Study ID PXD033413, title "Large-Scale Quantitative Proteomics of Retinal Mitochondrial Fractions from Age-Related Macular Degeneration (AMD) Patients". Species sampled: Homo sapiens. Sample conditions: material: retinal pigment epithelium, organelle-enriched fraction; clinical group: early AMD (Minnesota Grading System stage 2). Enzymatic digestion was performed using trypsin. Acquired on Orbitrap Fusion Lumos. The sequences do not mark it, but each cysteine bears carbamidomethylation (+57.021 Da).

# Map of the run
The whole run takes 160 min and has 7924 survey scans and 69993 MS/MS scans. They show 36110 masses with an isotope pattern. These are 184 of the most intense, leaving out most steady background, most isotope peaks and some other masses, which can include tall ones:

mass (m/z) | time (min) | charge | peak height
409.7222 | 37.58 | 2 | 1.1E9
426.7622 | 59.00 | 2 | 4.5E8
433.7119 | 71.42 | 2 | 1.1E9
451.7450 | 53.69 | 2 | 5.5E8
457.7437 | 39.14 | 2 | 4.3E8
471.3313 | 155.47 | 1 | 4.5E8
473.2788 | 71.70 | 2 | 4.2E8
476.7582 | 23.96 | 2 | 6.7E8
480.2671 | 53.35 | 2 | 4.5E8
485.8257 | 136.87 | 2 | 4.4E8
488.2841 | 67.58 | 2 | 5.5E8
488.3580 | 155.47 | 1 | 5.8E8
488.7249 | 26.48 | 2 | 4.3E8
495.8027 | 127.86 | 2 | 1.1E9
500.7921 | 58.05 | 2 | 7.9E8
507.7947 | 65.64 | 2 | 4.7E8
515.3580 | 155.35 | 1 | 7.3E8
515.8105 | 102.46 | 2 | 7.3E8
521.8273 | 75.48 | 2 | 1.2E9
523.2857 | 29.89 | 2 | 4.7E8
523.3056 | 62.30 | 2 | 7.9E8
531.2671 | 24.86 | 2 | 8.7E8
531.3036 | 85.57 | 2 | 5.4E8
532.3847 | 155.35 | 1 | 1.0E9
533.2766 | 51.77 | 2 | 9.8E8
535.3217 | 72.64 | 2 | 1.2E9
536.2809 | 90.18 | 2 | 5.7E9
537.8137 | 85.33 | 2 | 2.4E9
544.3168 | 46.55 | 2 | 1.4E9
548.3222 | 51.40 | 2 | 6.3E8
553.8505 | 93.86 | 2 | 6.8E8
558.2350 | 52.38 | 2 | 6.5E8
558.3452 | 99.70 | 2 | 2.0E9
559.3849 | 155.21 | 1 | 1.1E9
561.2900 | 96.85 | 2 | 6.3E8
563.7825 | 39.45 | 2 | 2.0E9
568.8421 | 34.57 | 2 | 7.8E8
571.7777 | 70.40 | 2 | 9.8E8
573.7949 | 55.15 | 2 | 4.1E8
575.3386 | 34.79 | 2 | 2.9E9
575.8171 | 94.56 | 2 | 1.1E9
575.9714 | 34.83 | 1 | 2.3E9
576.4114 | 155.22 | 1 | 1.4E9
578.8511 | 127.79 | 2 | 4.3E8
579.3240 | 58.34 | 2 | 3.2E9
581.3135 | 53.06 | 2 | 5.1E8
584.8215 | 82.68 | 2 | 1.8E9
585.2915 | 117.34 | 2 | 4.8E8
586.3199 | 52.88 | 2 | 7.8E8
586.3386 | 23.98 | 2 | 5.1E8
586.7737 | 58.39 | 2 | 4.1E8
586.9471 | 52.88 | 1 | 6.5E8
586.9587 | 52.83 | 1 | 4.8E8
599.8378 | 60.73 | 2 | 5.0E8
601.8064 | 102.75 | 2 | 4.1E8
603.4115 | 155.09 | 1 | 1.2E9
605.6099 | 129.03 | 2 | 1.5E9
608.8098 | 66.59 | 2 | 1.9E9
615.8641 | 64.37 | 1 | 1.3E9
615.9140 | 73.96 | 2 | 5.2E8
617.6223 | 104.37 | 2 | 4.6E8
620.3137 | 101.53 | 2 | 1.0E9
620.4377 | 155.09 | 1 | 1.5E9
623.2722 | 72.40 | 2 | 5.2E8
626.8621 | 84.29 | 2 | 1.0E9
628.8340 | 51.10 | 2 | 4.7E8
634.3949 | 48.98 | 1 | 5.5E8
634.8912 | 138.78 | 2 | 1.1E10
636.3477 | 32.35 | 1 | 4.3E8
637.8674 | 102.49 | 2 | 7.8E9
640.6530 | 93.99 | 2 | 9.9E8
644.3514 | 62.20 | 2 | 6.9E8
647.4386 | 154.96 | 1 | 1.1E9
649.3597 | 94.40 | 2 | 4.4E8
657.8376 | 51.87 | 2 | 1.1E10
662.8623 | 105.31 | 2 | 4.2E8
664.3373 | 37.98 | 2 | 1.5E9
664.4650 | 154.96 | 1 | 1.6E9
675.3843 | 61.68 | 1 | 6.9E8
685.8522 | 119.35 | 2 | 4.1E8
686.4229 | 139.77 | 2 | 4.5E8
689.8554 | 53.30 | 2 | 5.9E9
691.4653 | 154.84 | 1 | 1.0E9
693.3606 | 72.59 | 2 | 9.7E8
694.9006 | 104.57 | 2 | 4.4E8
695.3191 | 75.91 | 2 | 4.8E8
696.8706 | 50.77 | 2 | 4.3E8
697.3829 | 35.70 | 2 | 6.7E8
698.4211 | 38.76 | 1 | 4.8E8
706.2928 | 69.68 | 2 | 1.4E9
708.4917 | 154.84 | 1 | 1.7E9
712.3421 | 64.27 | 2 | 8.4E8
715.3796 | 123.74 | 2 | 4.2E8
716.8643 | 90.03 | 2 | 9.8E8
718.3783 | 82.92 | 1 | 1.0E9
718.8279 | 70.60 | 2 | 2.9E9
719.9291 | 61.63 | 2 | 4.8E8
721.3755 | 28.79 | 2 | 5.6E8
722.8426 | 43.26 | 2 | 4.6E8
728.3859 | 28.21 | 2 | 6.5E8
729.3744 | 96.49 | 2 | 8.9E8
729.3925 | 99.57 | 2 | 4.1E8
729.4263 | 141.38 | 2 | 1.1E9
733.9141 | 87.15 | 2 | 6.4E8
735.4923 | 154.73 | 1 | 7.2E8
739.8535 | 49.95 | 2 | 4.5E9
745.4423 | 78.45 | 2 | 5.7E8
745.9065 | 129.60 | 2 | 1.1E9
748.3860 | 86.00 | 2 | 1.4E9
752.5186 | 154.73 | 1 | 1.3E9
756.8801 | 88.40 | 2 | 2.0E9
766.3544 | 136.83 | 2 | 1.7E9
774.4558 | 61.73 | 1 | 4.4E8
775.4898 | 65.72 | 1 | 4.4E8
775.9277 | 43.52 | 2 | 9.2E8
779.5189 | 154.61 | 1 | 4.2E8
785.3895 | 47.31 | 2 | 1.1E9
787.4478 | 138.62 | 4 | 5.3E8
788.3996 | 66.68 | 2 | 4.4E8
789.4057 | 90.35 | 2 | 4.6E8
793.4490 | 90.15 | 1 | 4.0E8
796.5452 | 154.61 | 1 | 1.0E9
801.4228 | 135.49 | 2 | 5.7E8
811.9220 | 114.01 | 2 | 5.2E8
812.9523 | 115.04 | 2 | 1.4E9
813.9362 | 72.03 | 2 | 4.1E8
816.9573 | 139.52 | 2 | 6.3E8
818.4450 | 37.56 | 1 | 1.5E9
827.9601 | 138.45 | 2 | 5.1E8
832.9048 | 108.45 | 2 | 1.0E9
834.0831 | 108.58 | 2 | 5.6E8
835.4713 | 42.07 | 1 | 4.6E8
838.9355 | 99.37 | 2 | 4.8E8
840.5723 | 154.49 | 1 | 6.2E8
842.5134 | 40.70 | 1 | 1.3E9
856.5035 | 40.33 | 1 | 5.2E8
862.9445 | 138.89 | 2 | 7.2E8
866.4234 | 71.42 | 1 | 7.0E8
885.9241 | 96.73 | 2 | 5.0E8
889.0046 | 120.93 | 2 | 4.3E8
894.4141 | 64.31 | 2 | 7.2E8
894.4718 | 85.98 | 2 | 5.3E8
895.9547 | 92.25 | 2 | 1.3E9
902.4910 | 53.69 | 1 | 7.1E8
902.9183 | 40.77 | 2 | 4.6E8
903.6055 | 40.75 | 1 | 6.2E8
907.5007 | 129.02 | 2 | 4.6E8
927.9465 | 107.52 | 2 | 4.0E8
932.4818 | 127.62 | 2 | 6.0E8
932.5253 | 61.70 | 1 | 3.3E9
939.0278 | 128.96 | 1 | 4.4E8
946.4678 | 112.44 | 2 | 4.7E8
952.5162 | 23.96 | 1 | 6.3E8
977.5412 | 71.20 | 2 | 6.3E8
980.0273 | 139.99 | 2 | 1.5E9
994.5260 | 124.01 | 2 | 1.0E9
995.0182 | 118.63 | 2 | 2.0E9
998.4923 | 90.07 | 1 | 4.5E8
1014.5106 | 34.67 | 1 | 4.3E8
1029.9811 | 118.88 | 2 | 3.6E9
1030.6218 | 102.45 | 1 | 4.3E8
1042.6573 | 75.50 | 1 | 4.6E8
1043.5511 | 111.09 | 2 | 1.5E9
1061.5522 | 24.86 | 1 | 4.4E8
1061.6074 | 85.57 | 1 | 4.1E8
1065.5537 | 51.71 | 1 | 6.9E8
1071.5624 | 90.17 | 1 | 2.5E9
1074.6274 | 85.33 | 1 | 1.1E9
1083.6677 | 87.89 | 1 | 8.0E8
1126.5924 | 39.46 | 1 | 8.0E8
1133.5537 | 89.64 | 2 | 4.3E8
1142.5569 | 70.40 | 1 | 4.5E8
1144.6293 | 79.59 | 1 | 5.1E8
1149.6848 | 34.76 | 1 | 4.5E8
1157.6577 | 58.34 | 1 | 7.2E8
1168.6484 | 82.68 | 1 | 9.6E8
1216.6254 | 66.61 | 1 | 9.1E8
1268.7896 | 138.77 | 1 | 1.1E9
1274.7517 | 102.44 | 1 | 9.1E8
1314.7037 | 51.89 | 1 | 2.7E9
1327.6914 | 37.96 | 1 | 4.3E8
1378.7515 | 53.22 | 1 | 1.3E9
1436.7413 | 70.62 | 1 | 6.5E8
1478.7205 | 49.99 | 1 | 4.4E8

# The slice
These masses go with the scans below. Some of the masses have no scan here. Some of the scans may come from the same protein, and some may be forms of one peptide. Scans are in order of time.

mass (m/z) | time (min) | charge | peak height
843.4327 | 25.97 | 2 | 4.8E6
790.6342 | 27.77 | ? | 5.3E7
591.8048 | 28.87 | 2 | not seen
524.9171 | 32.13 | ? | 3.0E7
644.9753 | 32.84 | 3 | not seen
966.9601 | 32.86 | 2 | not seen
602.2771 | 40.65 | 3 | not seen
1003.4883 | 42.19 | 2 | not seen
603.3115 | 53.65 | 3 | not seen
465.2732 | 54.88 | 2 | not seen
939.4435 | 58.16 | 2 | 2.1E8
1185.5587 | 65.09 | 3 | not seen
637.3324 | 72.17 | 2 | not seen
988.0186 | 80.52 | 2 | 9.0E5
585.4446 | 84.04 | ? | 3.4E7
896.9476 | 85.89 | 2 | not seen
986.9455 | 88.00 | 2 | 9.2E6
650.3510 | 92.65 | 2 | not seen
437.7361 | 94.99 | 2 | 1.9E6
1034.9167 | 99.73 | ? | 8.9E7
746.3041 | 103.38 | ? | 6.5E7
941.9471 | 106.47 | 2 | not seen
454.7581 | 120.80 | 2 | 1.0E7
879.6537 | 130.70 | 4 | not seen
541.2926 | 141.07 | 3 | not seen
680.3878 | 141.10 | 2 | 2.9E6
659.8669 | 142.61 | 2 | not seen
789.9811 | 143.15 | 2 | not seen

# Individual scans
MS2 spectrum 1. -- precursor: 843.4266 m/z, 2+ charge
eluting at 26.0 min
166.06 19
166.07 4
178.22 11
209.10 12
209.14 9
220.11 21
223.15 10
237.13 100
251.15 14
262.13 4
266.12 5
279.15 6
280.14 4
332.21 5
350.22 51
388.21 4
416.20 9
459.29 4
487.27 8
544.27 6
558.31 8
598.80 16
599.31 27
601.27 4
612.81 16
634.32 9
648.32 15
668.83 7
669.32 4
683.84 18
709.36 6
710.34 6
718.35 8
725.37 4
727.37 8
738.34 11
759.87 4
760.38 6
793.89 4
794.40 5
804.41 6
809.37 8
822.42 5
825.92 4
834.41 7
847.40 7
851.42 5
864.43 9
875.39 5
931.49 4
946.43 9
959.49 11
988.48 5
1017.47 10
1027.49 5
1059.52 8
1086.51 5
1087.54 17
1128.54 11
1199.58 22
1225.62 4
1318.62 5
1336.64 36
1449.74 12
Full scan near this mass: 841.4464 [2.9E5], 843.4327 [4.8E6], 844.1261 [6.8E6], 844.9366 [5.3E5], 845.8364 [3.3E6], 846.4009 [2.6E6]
Explained peaks: 599.31 y6+, 727.37 y7+ +Q, 864.43 y8+ +H, 1027.49 y9+ +Y, 1128.54 y10+ +T, 1199.58 y11+ +A, 1336.64 y12+ +H, 668.83 y12++, 1449.74 y13+ +I, 725.37 y13++, 793.89 y14++ +H, 237.13 b2+ +VH, 350.22 b3+ +I, 487.27 b4+ +H, 558.31 b5+ +A, 822.42 b7+ +TY, 959.49 b8+ +H, 1087.54 b9+ +Q, 544.27 b9++, 612.81 b10++ +H, 648.32 b11++ +A, 683.84 b12++ +A, 709.36 y7-H2O+, 710.34 y7-NH3+, 847.40 y8-NH3+, 1318.62 y12-H2O+, 332.21 b3-H2O+, 804.41 b7-H2O+, 718.35 b13-H2O++, 209.14 a2+, 459.29 a4+, 931.49 a8+, 834.41 parent-H2O++, 209.10 internal HA, 223.15 internal HI-CO, 251.15 internal HI, 266.12 internal HQ, 280.14 internal HAA, 388.21 internal HIH, 794.40 y14++ isotope
Call: VHIHATYHQHAASTI
Chance of being right: 99%
Protein: Basigin (BSG, P35613)

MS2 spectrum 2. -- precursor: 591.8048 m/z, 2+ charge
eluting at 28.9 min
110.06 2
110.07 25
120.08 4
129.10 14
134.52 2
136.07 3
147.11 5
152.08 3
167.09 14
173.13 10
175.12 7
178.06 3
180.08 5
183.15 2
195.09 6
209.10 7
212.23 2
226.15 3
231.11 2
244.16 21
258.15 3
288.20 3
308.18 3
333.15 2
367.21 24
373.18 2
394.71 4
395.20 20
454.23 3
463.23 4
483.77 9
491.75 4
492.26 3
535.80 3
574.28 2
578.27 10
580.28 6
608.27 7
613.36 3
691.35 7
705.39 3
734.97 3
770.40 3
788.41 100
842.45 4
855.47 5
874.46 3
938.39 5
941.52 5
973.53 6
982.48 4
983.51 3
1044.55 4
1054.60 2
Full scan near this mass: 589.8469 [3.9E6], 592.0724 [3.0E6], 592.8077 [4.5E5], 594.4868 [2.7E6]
Explained peaks: 175.12 y1+ +R, 578.27 y6+, 691.35 y7+ +I, 788.41 y8+ +P, 394.71 y8++, 463.23 y9++ +H, 982.48 y10+ +G, 491.75 y10++, 258.15 b3+ +SLG, 395.20 b4+ +H, 492.26 b5+ +P, 373.18 y4-NH3+, 770.40 y8-H2O+, 454.23 y9-H2O++, 173.13 a2+, 367.21 a4+, 167.09 internal GH-CO, 195.09 internal GH, 110.07 imm. H
Call: SLGHPIGMSGAR
Chance of being right: 99%
Protein: Acetyl-CoA acetyltransferase, mitochondrial (ACAT1, P24752)

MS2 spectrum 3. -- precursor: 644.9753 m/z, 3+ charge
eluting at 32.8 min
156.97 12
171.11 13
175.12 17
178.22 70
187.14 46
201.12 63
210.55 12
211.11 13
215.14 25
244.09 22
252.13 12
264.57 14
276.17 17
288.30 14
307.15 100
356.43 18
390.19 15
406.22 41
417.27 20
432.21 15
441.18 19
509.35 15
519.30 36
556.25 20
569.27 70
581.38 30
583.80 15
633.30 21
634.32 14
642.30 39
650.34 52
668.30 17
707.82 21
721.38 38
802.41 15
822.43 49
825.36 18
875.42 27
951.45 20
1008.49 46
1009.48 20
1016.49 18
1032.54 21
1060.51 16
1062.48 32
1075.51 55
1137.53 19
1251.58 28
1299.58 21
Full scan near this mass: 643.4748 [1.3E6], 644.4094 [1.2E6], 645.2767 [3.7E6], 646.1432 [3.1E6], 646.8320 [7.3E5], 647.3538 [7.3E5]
Explained peaks: 307.15 y2+ +CK, 406.22 y3+ +V, 519.30 y4+ +L, 650.34 y5+ +M, 721.38 y6+ +A, 822.43 y7+ +T, 1008.49 y9+ +GE, 1137.53 y10+ +E, 1251.58 y11+ +N, 432.21 b4+, 569.27 b5+ +H, 556.25 b10++, 642.30 b12++ +TA, 707.82 b13++ +M, 390.19 b7-NH3++, 244.09 internal NE, 441.18 internal SSEH
Call: KSSEHINEGETAMLVCK
Chance of being right: 99%
Protein: Basigin (BSG, P35613)

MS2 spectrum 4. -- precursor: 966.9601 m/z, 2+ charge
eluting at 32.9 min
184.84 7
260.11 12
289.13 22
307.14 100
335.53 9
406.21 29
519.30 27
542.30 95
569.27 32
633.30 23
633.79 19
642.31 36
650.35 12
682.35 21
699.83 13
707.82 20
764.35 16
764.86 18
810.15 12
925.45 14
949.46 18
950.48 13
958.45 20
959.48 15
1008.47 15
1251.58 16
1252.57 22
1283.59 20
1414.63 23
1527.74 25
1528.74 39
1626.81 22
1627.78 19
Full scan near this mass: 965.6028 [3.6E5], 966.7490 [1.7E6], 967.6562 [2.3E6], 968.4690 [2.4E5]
The same neutral mass as scan 3, at another charge and at about the same time. Recurring here: scan 3's b5+, b12++, b13++, y2+, y3+, y4+ and y11+.
Explained peaks: 307.14 y2+ +CK, 406.21 y3+ +V, 519.30 y4+ +L, 1251.58 y11+, 569.27 b5+, 682.35 b6+ +I, 925.45 b8+ +NE, 1283.59 b12+, 642.31 b12++, 1414.63 b13+ +M, 707.82 b13++, 764.35 b14++ +L, 289.13 y2-H2O+, 633.30 y5-NH3+, 633.79 b12-NH3++, 958.45 parent-NH3++, 260.11 internal VC, 1252.57 y11+ isotope
Call: KSSEHINEGETAMLVCK
Chance of being right: 90%
Protein: Basigin (BSG, P35613)

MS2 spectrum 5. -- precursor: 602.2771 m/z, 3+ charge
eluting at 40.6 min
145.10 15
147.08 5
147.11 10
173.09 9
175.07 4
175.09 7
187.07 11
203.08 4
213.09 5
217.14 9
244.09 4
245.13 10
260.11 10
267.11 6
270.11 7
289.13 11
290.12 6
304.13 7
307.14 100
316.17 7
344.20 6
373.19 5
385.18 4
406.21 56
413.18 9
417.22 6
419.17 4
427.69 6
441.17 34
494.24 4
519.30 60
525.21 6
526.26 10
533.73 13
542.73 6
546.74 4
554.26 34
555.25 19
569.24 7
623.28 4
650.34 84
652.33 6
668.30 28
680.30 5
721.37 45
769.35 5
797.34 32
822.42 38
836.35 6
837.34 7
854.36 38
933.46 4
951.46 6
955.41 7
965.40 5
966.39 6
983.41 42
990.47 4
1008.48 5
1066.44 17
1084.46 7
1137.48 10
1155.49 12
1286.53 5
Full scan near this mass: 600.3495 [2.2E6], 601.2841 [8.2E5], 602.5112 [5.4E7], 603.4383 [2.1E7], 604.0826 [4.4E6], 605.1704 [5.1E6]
Compared with scan 3, this peptide measures about 128.09 Da lighter. The peaks in common include that scan's y2+, y3+, y4+, y5+, y6+, y7+ and y9+. Shifted by that mass: scan 3's b5+ to 441.17 (b4+ here).
Explained peaks: 147.11 y1+ +K, 307.14 y2+ +C, 406.21 y3+ +V, 519.30 y4+ +L, 650.34 y5+ +M, 721.37 y6+ +A, 822.42 y7+ +T, 951.46 y8+ +E, 1008.48 y9+ +G, 175.07 b2+ +SS, 441.17 b4+ +EH, 554.26 b5+ +I, 668.30 b6+ +N, 797.34 b7+ +E, 854.36 b8+ +G, 427.69 b8++, 983.41 b9+ +E, 1084.46 b10+ +T, 542.73 b10++, 1155.49 b11+ +A, 1286.53 b12+ +M, 289.13 y2-H2O+, 290.12 y2-NH3+, 933.46 y8-H2O+, 990.47 y9-H2O+, 836.35 b8-H2O+, 837.34 b8-NH3+, 419.17 b8-NH3++, 965.40 b9-H2O+, 966.39 b9-NH3+, 1066.44 b10-H2O+, 533.73 b10-H2O++, 1137.48 b11-H2O+, 569.24 b11-H2O++, 147.08 a2+, 413.18 a4+, 526.26 a5+, 769.35 a7+, 955.41 a9+, 145.10 internal TA-CO, 173.09 internal TA, 175.09 internal AM-CO, 187.07 internal EG, 203.08 internal AM, 217.14 internal ML-CO, 244.09 internal NE, 245.13 internal ML, 260.11 internal VC, 267.11 internal EH, 304.13 internal TAM, 316.17 internal AML, 344.20 internal MLV, 373.19 internal LVC, 417.22 internal TAML, 494.24 internal EHIN
Call: SSEHINEGETAMLVCK
Chance of being right: 99%
Protein: Basigin (BSG, P35613)

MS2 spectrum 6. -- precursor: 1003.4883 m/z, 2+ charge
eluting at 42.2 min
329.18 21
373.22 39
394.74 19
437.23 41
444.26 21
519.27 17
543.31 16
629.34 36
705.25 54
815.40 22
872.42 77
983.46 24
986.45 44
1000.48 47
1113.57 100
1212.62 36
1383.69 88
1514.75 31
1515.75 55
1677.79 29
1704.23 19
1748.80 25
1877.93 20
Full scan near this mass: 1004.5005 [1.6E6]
Explained peaks: 373.22 y3+ +PTR, 444.26 y4+ +A, 629.34 y6+ +GQ, 815.40 y8+ +GE, 872.42 y9+ +G, 1000.48 y10+ +Q, 1113.57 y11+ +L, 1212.62 y12+ +V, 1383.69 y14+ +GN, 1514.75 y15+ +M, 1677.79 y16+ +Y, 329.18 b3+ +KEA, 983.46 y10-NH3+, 1515.75 y15+ isotope
Call: KEAYMGNVLQGGEGQAPTR
Chance of being right: 99%
Protein: Acetyl-CoA acetyltransferase, mitochondrial (ACAT1, P24752)

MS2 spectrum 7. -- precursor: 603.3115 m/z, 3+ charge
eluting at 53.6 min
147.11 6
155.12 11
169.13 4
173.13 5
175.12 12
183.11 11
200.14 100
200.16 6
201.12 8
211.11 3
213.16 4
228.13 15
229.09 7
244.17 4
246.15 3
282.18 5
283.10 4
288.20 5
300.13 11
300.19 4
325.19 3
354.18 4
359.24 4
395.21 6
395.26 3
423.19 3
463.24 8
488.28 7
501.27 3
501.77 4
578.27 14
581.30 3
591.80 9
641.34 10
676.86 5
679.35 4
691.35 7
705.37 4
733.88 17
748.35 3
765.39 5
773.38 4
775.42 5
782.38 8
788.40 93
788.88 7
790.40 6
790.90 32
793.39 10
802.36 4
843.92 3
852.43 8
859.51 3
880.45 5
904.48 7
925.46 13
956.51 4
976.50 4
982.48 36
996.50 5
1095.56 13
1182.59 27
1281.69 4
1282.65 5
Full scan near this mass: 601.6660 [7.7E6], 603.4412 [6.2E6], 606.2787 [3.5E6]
Against scan 2, the neutral mass is about 625.32 Da heavier. The peaks in common include that scan's y1+, y6+, y7+, y8+, y9++ and y10+.
Explained peaks: 175.12 y1+ +R, 246.15 y2+ +A, 578.27 y6+, 691.35 y7+ +I, 788.40 y8+ +P, 925.46 y9+ +H, 463.24 y9++, 982.48 y10+ +G, 1095.56 y11+ +L, 1182.59 y12+ +S, 591.80 y12++, 641.34 y13++ +V, 676.86 y14++ +A, 705.37 y15++ +G, 733.88 y16++ +G, 790.90 y17++ +N, 228.13 b2+ +NI, 782.38 y17-NH3++, 211.11 b2-NH3+, 773.38 b17-NH3++, 200.14 a2+, 173.13 internal SL-CO, 183.11 internal SL-H2O, 201.12 internal SL, 229.09 internal NGG, 282.18 internal VSL-H2O, 300.13 internal NGGA, 300.19 internal VSL
Call: NINGGAVSLGHPIGMSGAR
Chance of being right: 99%
Protein: Acetyl-CoA acetyltransferase, mitochondrial (ACAT1, P24752)

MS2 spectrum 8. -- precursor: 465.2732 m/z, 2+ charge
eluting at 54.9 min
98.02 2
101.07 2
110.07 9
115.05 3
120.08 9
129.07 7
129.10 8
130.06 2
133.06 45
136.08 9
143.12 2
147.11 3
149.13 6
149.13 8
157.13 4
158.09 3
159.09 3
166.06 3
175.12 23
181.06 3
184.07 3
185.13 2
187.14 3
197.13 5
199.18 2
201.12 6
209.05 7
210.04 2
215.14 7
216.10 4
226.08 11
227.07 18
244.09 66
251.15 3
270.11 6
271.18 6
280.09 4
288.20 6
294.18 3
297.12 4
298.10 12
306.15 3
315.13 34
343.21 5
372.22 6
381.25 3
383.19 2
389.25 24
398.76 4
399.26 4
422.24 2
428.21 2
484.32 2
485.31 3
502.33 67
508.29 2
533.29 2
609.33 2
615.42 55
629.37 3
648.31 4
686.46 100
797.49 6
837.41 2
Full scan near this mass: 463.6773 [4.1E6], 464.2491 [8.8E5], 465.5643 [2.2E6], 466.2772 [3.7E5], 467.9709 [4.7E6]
Explained peaks: 175.12 y1+ +R, 288.20 y2+ +L, 389.25 y3+ +T, 502.33 y4+ +I, 615.42 y5+ +I, 686.46 y6+ +A, 244.09 b2+ +DQ, 315.13 b3+ +A, 428.21 b4+ +I, 158.09 y1-NH3+, 271.18 y2-NH3+, 372.22 y3-NH3+, 484.32 y4-H2O+, 485.31 y4-NH3+, 797.49 y7-NH3+, 398.76 y7-H2O++, 226.08 b2-H2O+, 227.07 b2-NH3+, 297.12 b3-H2O+, 298.10 b3-NH3+, 216.10 a2+, 157.13 internal AI-CO, 185.13 internal AI, 187.14 internal IT-CO, 197.13 internal IT-H2O, 215.14 internal IT, 399.26 internal AIIT, 101.07 imm. Q
Call: DQAIITLR
Chance of being right: 99%
Protein: Basigin (BSG, P35613)

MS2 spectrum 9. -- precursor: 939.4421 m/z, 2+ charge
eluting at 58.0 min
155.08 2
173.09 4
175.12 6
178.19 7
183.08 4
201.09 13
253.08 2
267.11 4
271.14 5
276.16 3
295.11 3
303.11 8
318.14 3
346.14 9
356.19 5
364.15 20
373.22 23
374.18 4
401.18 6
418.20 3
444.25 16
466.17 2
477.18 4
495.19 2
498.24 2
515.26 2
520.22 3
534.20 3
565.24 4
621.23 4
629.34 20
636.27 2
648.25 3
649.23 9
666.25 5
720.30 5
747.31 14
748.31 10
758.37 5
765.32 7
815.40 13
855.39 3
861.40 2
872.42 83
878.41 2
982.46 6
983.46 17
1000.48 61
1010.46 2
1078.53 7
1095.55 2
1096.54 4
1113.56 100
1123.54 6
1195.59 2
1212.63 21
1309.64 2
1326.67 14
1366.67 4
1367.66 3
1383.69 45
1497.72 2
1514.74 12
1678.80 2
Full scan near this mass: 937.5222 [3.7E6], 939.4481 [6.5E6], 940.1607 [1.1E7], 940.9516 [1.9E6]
Against scan 6, this peptide measures about 128.09 Da lighter. Recurring here: scan 6's y6+, y8+, y9+, y10+, y11+, y12+, y14+ and y15+. Shifted by that mass: scan 6's b3+ to 201.09 (b2+ here).
Explained peaks: 175.12 y1+ +R, 276.16 y2+ +T, 373.22 y3+ +P, 444.25 y4+ +A, 629.34 y6+ +GQ, 758.37 y7+ +E, 815.40 y8+ +G, 872.42 y9+ +G, 1000.48 y10+ +Q, 1113.56 y11+ +L, 1212.63 y12+ +V, 1326.67 y13+ +N, 1383.69 y14+ +G, 1514.74 y15+ +M, 201.09 b2+ +EA, 364.15 b3+ +Y, 495.19 b4+ +M, 666.25 b6+ +GN, 765.32 b7+ +V, 878.41 b8+ +L, 356.19 y3-NH3+, 855.39 y9-NH3+, 982.46 y10-H2O+, 983.46 y10-NH3+, 1095.55 y11-H2O+, 1096.54 y11-NH3+, 1195.59 y12-NH3+, 1309.64 y13-NH3+, 1366.67 y14-NH3+, 1497.72 y15-NH3+, 183.08 b2-H2O+, 346.14 b3-H2O+, 477.18 b4-H2O+, 534.20 b5-H2O+, 648.25 b6-H2O+, 649.23 b6-NH3+, 747.31 b7-H2O+, 173.09 a2+, 267.11 internal YM-CO, 271.14 internal GNV, 295.11 internal YM, 303.11 internal MGN, 466.17 internal YMGN
Call: EAYMGNVLQGGEGQAPTR
Chance of being right: 99%
Protein: Acetyl-CoA acetyltransferase, mitochondrial (ACAT1, P24752)

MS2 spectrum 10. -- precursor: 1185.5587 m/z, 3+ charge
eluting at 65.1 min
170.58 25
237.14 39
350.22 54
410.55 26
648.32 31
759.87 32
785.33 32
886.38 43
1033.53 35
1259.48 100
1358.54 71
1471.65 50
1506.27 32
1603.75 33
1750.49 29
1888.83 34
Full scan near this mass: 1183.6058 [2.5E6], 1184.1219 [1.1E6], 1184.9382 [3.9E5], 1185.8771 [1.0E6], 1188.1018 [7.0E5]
Compared with scan 1, the neutral mass is about 1868.82 Da heavier. Recurring here: that scan's b2+, b3+ and b11++.
Explained peaks: 785.33 y6+, 886.38 y7+ +T, 1259.48 y10+ +EED, 1358.54 y11+ +V, 1471.65 y12+ +L, 237.14 b2+ +VH, 350.22 b3+ +I, 648.32 b11++, 1033.53 b19-H2O++
Call: VHIHATYHQHAASTISIDTLVEEDTGTYECR
Chance of being right: 90%
Protein: Basigin (BSG, P35613)

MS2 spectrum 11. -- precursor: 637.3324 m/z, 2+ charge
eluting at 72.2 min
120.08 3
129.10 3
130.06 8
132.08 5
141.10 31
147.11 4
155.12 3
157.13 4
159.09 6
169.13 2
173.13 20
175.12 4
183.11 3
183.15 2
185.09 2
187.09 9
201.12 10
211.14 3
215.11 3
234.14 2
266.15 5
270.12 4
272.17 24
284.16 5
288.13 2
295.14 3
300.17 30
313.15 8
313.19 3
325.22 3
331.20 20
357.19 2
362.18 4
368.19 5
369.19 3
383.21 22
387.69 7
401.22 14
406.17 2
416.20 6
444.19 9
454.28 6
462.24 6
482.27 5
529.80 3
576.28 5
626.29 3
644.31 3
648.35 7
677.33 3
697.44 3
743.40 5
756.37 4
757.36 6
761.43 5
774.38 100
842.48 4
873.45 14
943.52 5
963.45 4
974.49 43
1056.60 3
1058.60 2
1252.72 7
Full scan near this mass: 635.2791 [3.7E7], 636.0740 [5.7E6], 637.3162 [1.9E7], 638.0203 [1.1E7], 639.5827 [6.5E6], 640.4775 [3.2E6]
Explained peaks: 147.11 y1+ +K, 234.14 y2+ +S, 331.20 y3+ +P, 462.24 y4+ +M, 576.28 y5+ +N, 677.33 y6+ +T, 774.38 y7+ +P, 387.69 y7++, 873.45 y8+ +V, 974.49 y9+ +T, 300.17 b2+ +LW, 401.22 b3+ +T, 129.10 y1-H2O+, 313.19 y3-H2O+, 756.37 y7-H2O+, 757.36 y7-NH3+, 383.21 b3-H2O+, 482.27 b4-H2O+, 272.17 a2+, 185.09 internal PS, 270.12 internal WT-H2O, 288.13 internal WT, 295.14 internal PTN-H2O, 313.15 internal PTN, 444.19 internal PTNM, 159.09 imm. W
Call: LWTVPTNMPSK
Chance of being right: 99%
Protein: Oligodendrocyte-myelin glycoprotein (OMG, P23515)
Probably mixed in: SIAIGSQPVLTVGTTHISK (3+), giving 201.12 b2+, 743.40 y7+, 943.52 y9+, 1056.60 y10+, 1252.72 y12+

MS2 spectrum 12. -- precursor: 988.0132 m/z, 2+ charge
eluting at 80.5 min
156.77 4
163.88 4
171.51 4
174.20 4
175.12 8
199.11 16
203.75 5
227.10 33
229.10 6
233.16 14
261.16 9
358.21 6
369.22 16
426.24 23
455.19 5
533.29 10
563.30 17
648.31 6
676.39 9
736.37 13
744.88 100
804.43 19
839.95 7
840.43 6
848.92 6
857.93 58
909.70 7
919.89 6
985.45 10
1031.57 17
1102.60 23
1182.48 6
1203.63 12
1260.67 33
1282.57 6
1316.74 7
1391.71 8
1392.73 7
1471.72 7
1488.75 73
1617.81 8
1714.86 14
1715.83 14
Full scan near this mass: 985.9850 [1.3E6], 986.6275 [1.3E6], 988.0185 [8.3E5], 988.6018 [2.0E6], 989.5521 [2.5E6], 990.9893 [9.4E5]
Explained peaks: 175.12 y1+ +R, 369.22 y3+ +PP, 426.24 y4+ +G, 563.30 y5+ +H, 676.39 y6+ +L, 804.43 y7+ +Q, 1031.57 y9+ +NI, 1102.60 y10+ +A, 1203.63 y11+ +T, 1260.67 y12+ +G, 1391.71 y13+ +M, 1488.75 y14+ +P, 744.88 y14++, 1617.81 y15+ +E, 1714.86 y16+ +P, 857.93 y16++, 261.16 b2+ +FL, 358.21 b3+ +P, 1471.72 y14-NH3+, 736.37 y14-NH3++, 848.92 y16-H2O++, 233.16 a2+, 199.11 internal PE-CO, 227.10 internal PE, 229.10 internal PM, 455.19 internal PEPM
Call: FLPEPMGTANIQLHGPPR
Chance of being right: 99%
Protein: Basigin (BSG, P35613)

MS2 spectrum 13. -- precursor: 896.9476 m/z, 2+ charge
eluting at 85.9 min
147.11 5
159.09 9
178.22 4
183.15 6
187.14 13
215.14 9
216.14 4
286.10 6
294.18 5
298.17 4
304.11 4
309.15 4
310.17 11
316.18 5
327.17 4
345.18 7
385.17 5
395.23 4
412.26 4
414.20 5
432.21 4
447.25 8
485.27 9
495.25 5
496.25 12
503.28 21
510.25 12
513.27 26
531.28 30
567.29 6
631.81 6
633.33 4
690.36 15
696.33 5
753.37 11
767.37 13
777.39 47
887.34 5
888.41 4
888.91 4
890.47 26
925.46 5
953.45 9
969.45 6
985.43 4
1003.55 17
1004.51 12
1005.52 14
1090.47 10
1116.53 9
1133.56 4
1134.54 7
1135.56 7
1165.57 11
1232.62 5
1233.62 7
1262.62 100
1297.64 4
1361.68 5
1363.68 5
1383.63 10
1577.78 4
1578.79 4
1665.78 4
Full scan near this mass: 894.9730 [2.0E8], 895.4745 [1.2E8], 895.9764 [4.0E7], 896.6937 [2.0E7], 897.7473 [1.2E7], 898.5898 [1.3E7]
Explained peaks: 147.11 y1+ +K, 310.17 y2+ +Y, 496.25 y3+ +W, 567.29 y4+ +A, 753.37 y5+ +W, 969.45 y7+ +TD, 1165.57 y9+ +PV, 1262.62 y10+ +P, 631.81 y10++, 1361.68 y11+ +V, 1577.78 y13+ +ES, 216.14 b2+ +KS, 345.18 b3+ +E, 432.21 b4+ +S, 531.28 b5+ +V, 1297.64 b12+, 327.17 b3-H2O+, 414.20 b4-H2O+, 513.27 b5-H2O+, 503.28 a5+, 286.10 internal SES-H2O, 294.18 internal VPP, 298.17 internal PVT, 304.11 internal SES, 395.23 internal PPVT, 510.25 internal PPVTD, 696.33 internal PPVTDW, 159.09 imm. W, 1578.79 y13+ isotope
Call: KSESVPPVTDWAWYK
Chance of being right: 99%
Protein: Basigin (BSG, P35613)

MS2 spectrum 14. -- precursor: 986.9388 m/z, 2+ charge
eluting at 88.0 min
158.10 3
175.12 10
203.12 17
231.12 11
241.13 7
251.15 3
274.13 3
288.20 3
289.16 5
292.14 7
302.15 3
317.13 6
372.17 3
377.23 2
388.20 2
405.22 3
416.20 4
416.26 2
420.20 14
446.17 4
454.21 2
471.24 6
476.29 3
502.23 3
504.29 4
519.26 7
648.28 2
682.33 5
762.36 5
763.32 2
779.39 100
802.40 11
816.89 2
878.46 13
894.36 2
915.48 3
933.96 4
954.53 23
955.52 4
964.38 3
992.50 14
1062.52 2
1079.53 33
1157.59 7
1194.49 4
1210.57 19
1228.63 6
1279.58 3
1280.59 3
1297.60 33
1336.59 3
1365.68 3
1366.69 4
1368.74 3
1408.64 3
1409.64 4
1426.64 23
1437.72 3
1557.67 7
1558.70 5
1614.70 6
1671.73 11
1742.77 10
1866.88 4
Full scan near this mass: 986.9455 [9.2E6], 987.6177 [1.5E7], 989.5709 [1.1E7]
Explained peaks: 175.12 y1+ +R, 289.16 y2+ +N, 420.20 y3+ +M, 519.26 y4+ +V, 682.33 y5+ +Y, 779.39 y6+ +P, 878.46 y7+ +V, 992.50 y8+ +N, 1079.53 y9+ +S, 1210.57 y10+ +M, 1297.60 y11+ +S, 1426.64 y12+ +E, 1557.67 y13+ +M, 1614.70 y14+ +G, 1671.73 y15+ +G, 1742.77 y16+ +A, 231.12 b2+ +MV, 302.15 b3+ +A, 416.20 b5+ +GG, 763.32 b8+ +MES, 894.36 b9+ +M, 1194.49 b12+ +SNV, 762.36 y6-NH3+, 1279.58 y11-H2O+, 1408.64 y12-H2O+, 203.12 a2+, 388.20 a5+, 317.13 internal AGGM, 1280.59 y11-H2O+ isotope, 1409.64 y12-H2O+ isotope
Call: MVAGGMESMSNVPYVMNR
Chance of being right: 99%
Protein: Acetyl-CoA acetyltransferase, mitochondrial (ACAT1, P24752)

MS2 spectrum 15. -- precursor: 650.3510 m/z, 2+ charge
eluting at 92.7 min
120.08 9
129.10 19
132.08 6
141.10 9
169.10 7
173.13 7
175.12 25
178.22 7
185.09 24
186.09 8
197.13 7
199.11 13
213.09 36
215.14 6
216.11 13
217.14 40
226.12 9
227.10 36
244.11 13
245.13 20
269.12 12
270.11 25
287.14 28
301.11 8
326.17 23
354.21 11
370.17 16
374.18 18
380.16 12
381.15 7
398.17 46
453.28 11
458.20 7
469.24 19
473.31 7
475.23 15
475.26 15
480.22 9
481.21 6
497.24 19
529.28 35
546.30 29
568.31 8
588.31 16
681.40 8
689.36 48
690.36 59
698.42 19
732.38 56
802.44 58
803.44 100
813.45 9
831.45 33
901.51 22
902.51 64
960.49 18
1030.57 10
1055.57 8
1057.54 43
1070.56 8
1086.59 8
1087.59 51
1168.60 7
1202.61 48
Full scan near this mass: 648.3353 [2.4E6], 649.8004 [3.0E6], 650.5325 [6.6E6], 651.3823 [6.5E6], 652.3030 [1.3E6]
Explained peaks: 473.31 y4+, 698.42 y6+ +PQ, 813.45 y7+ +D, 1055.57 y9+ +EI, 245.13 b2+ +ML, 374.18 b3+ +E, 1168.60 b10+, 681.40 y6-NH3+, 217.14 a2+
Call: MLEIDPQKVNI
Chance of being right: 85%
Protein: Acetyl-CoA acetyltransferase, mitochondrial (ACAT1, P24752)

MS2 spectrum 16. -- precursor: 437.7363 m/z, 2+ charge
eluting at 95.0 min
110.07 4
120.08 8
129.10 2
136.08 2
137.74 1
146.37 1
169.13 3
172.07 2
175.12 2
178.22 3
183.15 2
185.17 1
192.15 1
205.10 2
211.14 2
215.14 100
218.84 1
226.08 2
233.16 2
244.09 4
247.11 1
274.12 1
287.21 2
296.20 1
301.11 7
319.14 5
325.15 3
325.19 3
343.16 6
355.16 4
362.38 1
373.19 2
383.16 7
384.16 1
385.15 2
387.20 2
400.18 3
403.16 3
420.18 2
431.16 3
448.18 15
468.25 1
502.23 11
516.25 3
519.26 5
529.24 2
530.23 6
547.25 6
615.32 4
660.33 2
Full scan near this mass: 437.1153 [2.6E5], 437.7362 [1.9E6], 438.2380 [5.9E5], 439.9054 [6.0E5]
Explained peaks: 215.14 y2+ +PV, 205.10 b2+ +FG, 319.14 b3+ +N, 448.18 b4+ +E, 547.25 b5+ +V, 660.33 b6+ +I, 431.16 b4-NH3+, 529.24 b5-H2O+, 530.23 b5-NH3+, 519.26 a5+, 172.07 internal GN, 183.15 internal IP-CO, 211.14 internal IP, 226.08 internal NE-H2O, 244.09 internal NE, 301.11 internal GNE, 325.15 internal NEV-H2O, 343.16 internal NEV, 400.18 internal GNEV, 120.08 imm. F
Call: FGNEVIPV
Chance of being right: 95%
Protein: Acetyl-CoA acetyltransferase, mitochondrial (ACAT1, P24752)

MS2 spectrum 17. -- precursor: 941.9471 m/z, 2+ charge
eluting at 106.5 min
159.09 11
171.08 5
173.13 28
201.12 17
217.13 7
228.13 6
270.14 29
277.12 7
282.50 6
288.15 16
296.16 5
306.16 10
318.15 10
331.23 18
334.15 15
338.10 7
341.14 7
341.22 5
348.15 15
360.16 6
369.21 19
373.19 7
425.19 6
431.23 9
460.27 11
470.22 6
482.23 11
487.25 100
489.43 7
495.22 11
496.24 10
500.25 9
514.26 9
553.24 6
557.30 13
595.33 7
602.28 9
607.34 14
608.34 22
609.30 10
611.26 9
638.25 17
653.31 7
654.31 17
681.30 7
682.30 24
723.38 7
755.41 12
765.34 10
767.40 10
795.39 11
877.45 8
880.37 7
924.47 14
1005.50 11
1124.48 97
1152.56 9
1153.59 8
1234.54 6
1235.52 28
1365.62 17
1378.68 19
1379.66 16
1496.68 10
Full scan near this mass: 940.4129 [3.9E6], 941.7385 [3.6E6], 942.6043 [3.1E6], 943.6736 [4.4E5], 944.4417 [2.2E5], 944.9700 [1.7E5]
Explained peaks: 487.25 y4+, 602.28 y5+ +D, 765.34 y6+ +Y, 880.37 y7+ +D, 1124.48 y9+ +PF, 1365.62 y11+ +LQ, 1496.68 y12+ +M, 201.12 b2+ +TV, 288.15 b3+ +S, 470.22 y4-NH3+, 1234.54 y10-H2O+, 1235.52 y10-NH3+, 270.14 b3-H2O+, 369.21 b4-H2O+, 500.25 b5-H2O+, 173.13 a2+, 318.15 internal SVM, 341.14 internal PNE, 373.19 internal MLQ, 431.23 internal SVML, 638.25 internal PFDYD
Call: TVSVMLQPFDYDPNEK
Chance of being right: 99%
Protein: Vesicle-associated membrane protein-associated protein A (VAPA, Q9P0L0)

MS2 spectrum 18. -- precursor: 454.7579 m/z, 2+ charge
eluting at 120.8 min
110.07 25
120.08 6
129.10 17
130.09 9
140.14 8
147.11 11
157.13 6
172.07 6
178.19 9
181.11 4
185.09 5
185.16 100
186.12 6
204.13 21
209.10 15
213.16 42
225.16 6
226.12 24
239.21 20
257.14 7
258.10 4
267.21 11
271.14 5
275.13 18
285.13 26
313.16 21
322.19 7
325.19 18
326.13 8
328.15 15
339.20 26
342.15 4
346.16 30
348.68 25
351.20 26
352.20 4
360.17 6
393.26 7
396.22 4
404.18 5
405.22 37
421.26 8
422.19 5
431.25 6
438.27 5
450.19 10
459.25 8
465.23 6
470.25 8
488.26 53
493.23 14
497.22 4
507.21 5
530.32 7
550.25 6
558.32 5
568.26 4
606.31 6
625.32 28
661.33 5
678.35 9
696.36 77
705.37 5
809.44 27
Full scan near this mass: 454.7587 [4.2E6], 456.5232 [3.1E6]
Explained peaks: 147.11 y1+ +K, 204.13 y2+ +G, 351.20 y3+ +F, 488.26 y4+ +H, 209.10 b2+ +AH, 421.26 b4+ +VL, 558.32 b5+ +H, 129.10 y1-H2O+, 130.09 y1-NH3+, 186.12 y2-H2O+, 470.25 y4-H2O+, 181.11 a2+, 393.26 a4+, 530.32 a5+, 110.07 imm. H, 120.08 imm. F
Call: AHVLHFGK
Chance of being right: 98%
Protein: Mini-chromosome maintenance complex-binding protein (MCMBP, Q9BTE3)

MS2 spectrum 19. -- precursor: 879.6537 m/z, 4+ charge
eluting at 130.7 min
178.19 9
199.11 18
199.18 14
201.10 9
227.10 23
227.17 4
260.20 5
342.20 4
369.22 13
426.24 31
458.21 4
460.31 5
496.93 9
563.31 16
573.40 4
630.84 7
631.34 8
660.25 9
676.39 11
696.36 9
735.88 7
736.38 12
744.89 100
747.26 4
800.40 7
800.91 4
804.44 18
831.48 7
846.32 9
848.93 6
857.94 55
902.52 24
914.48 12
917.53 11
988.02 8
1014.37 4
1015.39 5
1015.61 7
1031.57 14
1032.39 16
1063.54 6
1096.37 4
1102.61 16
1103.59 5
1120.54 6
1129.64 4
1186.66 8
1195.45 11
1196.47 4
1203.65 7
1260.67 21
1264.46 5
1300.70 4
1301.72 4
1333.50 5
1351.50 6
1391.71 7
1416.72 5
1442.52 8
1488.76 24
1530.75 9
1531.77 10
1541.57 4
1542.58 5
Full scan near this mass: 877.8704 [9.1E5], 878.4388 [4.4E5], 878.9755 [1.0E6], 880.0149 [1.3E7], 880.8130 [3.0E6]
Against scan 12, the neutral mass is about 1540.57 Da heavier. Shared peaks include scan 12's y9+, y10+, y11+, y12+, y13+, y14+, y14++ and y16++.
Explained peaks: 369.22 y3+ +PPR, 426.24 y4+ +G, 563.31 y5+ +H, 676.39 y6+ +L, 804.44 y7+ +Q, 917.53 y8+ +I, 1031.57 y9+ +N, 1102.61 y10+ +A, 1203.65 y11+ +T, 1260.67 y12+ +G, 630.84 y12++, 1391.71 y13+ +M, 696.36 y13++, 1488.76 y14+ +P, 744.89 y14++, 496.93 y14+++, 857.94 y16++ +PE, 914.48 y17++ +L, 988.02 y18++ +F, 660.25 b6+, 846.32 b7+ +W, 1032.39 b9+ +GE, 1195.45 b10+ +Y, 1442.52 b12+ +SC, 1541.57 b13+ +V, 735.88 y14-H2O++, 736.38 y14-NH3++, 800.40 y15-H2O++, 848.93 y16-H2O++, 1014.37 b9-H2O+, 1264.46 b11-H2O+, 199.11 internal PE-CO, 227.10 internal PE, 458.21 internal PMGTA, 631.34 y12++ isotope, 1542.58 b13+ isotope
Call: VDSDDQWGEYSCVFLPEPMGTANIQLHGPPR
Chance of being right: 99%
Protein: Basigin (BSG, P35613)
Probably mixed in: LLDDNGNIAEELSILK (2+), giving 227.17 b2+, 260.20 y2+, 342.20 b3+, 460.31 y4+, 573.40 y5+, 831.48 y7+, 902.52 y8+, 1015.61 y9+, 1186.66 y11+, 1300.70 y12+, 1530.75 y14+

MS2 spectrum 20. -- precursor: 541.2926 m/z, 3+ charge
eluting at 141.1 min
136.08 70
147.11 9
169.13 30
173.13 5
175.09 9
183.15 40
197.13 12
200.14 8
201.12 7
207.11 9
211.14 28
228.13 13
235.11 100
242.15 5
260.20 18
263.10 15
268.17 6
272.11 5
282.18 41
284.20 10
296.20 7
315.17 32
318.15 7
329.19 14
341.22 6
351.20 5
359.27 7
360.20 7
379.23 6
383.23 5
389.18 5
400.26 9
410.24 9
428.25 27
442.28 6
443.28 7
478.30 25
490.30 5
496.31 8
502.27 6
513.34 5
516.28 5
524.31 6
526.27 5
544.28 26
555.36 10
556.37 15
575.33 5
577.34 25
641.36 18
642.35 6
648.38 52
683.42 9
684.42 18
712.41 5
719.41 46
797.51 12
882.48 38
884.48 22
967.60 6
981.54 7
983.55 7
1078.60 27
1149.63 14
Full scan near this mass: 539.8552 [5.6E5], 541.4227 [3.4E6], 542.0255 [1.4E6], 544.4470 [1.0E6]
Explained peaks: 147.11 y1+ +K, 260.20 y2+ +L, 359.27 y3+ +V, 490.30 y4+ +M, 577.34 y5+ +S, 648.38 y6+ +A, 719.41 y7+ +A, 882.48 y8+ +Y, 981.54 y9+ +V, 1078.60 y10+ +P, 1149.63 y11+ +A, 575.33 y11++, 263.10 b2+ +DF, 544.28 b5+ +PIA, 351.20 y7-H2O++, 526.27 b5-H2O+, 235.11 a2+, 516.28 a5+, 169.13 internal PV-CO, 183.15 internal PI-CO, 197.13 internal PV, 211.14 internal PI, 268.17 internal APV, 282.18 internal PIA, 318.15 internal SMV, 379.23 internal PIAP, 478.30 internal PIAPV, 502.27 internal PVYAA, 136.08 imm. Y
Call: DFPIAPVYAASMVLK
Chance of being right: 99%
Protein: Acetyl-CoA acetyltransferase, mitochondrial (ACAT1, P24752)

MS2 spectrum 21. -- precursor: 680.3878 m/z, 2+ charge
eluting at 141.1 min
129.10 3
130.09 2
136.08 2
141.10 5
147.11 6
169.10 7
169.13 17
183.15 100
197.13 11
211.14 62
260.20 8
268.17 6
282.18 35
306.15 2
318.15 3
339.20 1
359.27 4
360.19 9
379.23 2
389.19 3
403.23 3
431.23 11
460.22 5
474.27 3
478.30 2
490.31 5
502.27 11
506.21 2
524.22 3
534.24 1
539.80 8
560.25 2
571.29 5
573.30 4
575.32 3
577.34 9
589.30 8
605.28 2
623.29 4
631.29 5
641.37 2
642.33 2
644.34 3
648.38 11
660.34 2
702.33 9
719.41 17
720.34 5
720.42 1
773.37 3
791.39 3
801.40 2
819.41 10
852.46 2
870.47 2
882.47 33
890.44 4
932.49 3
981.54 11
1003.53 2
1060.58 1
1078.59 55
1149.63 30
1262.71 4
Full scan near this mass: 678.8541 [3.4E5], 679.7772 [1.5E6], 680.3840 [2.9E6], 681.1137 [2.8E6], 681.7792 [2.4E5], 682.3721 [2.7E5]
Relative to scan 20, the neutral mass is about 262.09 Da lighter. The peaks in common include that scan's y5+, y6+, y7+, y8+, y9+, y10+, y11+ and y11++. Moved by the same mass: scan 20's b5+ to 282.18 (b3+ here).
Explained peaks: 147.11 y1+ +K, 260.20 y2+ +L, 359.27 y3+ +V, 490.31 y4+ +M, 577.34 y5+ +S, 648.38 y6+ +A, 719.41 y7+ +A, 882.47 y8+ +Y, 981.54 y9+ +V, 1078.59 y10+ +P, 539.80 y10++, 1149.63 y11+ +A, 575.32 y11++, 1262.71 y12+ +I, 211.14 b2+ +PI, 282.18 b3+ +A, 379.23 b4+ +P, 478.30 b5+ +V, 641.37 b6+ +Y, 870.47 b9+ +AAS, 129.10 y1-H2O+, 130.09 y1-NH3+, 1060.58 y10-H2O+, 852.46 b9-H2O+, 183.15 a2+, 141.10 internal AP-CO, 169.10 internal AP, 169.13 internal PV-CO, 197.13 internal PV, 268.17 internal APV, 306.15 internal YAA, 318.15 internal SMV, 360.19 internal PVY, 389.19 internal ASMV, 431.23 internal APVY, 502.27 internal PVYAA, 589.30 internal PVYAAS, 136.08 imm. Y
Call: PIAPVYAASMVLK
Chance of being right: 99%
Protein: Acetyl-CoA acetyltransferase, mitochondrial (ACAT1, P24752)

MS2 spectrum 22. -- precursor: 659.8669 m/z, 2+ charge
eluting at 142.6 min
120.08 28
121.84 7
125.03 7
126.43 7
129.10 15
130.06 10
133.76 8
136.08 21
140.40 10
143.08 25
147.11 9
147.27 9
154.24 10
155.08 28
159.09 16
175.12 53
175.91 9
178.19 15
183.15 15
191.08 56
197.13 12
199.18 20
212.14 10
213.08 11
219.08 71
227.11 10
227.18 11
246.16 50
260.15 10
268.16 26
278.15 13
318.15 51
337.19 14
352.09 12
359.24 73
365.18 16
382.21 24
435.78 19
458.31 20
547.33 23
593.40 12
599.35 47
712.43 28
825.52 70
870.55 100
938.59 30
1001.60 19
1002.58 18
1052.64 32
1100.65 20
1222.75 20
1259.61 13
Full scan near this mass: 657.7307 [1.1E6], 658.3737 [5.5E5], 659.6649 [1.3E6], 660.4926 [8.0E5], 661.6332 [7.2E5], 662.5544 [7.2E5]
Explained peaks: 147.11 y1+ +K, 278.15 y2+ +M, 547.33 y5+ +GLV, 870.55 y8+ +PLL, 435.78 y8++, 1001.60 y9+ +M, 1100.65 y10+ +V, 219.08 b2+ +SM, 318.15 b3+ +V, 129.10 y1-H2O+, 191.08 a2+, 593.40 internal PLLGLV
Call: SMVMPLLGLVMK
Chance of being right: 99%
Protein: Dolichol kinase (DOLK, Q9UPQ8)

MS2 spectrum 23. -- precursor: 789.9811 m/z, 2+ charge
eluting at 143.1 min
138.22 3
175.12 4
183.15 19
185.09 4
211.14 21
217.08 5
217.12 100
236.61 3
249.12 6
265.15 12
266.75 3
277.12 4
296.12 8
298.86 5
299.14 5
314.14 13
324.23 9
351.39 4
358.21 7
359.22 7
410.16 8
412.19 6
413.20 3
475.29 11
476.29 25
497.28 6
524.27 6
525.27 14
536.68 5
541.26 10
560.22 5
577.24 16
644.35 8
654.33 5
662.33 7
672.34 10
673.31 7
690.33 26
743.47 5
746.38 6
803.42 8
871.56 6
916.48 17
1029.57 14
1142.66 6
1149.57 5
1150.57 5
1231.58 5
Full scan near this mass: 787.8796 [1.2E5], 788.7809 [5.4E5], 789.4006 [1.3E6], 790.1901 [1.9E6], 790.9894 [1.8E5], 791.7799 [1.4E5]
Explained peaks: 175.12 y1+ +R, 746.38 y8+, 916.48 y10+ +GL, 1029.57 y11+ +L, 1142.66 y12+ +L, 324.23 b3+ +LLP
Call: LLPLLLGLAAGSDLGR
Chance of being right: 90%
Protein: AP-5 complex subunit beta-1 (AP5B1, Q2VPB7)

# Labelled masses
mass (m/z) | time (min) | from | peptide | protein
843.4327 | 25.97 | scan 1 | VHIHATYHQHAASTI | BSG
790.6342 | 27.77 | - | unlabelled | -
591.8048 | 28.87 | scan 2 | SLGHPIGMSGAR | ACAT1
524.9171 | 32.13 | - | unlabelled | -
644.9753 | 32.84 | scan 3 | KSSEHINEGETAMLVCK | BSG
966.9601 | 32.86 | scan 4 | KSSEHINEGETAMLVCK | BSG
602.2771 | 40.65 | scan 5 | SSEHINEGETAMLVCK | BSG
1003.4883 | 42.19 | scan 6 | KEAYMGNVLQGGEGQAPTR | ACAT1
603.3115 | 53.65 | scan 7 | NINGGAVSLGHPIGMSGAR | ACAT1
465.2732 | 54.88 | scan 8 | DQAIITLR | BSG
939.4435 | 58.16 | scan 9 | EAYMGNVLQGGEGQAPTR | ACAT1
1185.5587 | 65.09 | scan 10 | VHIHATYHQHAASTISIDTLVEEDTGTYECR | BSG
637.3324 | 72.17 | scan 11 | LWTVPTNMPSK | OMG
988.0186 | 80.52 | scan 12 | FLPEPMGTANIQLHGPPR | BSG
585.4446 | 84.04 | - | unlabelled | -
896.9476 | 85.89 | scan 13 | KSESVPPVTDWAWYK | BSG
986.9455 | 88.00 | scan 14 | MVAGGMESMSNVPYVMNR | ACAT1
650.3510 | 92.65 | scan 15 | MLEIDPQKVNI | ACAT1
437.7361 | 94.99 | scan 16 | FGNEVIPV | ACAT1
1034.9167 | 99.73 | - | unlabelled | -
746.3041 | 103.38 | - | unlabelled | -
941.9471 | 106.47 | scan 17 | TVSVMLQPFDYDPNEK | VAPA
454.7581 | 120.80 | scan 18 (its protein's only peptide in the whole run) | AHVLHFGK | MCMBP (rests on one peptide)
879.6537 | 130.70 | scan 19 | VDSDDQWGEYSCVFLPEPMGTANIQLHGPPR | BSG
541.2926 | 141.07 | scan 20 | DFPIAPVYAASMVLK | ACAT1
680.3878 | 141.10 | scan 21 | PIAPVYAASMVLK | ACAT1
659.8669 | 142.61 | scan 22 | SMVMPLLGLVMK | DOLK
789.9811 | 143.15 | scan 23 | LLPLLLGLAAGSDLGR | AP5B1

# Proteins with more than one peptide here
- Scans 1, 3, 4, 5, 8, 10, 12, 13 and 19: 8 peptides of Basigin (BSG, P35613). These scans cover residues 79-109, 192-222, 227-257 and 310-317 of its 385 residues.
- Scans 2, 6, 7, 9, 14, 15, 16, 20 and 21: 9 peptides of Acetyl-CoA acetyltransferase, mitochondrial (ACAT1, P24752). These scans cover residues 87-105, 148-165, 231-238, 324-338 and 366-393 of its 427 residues.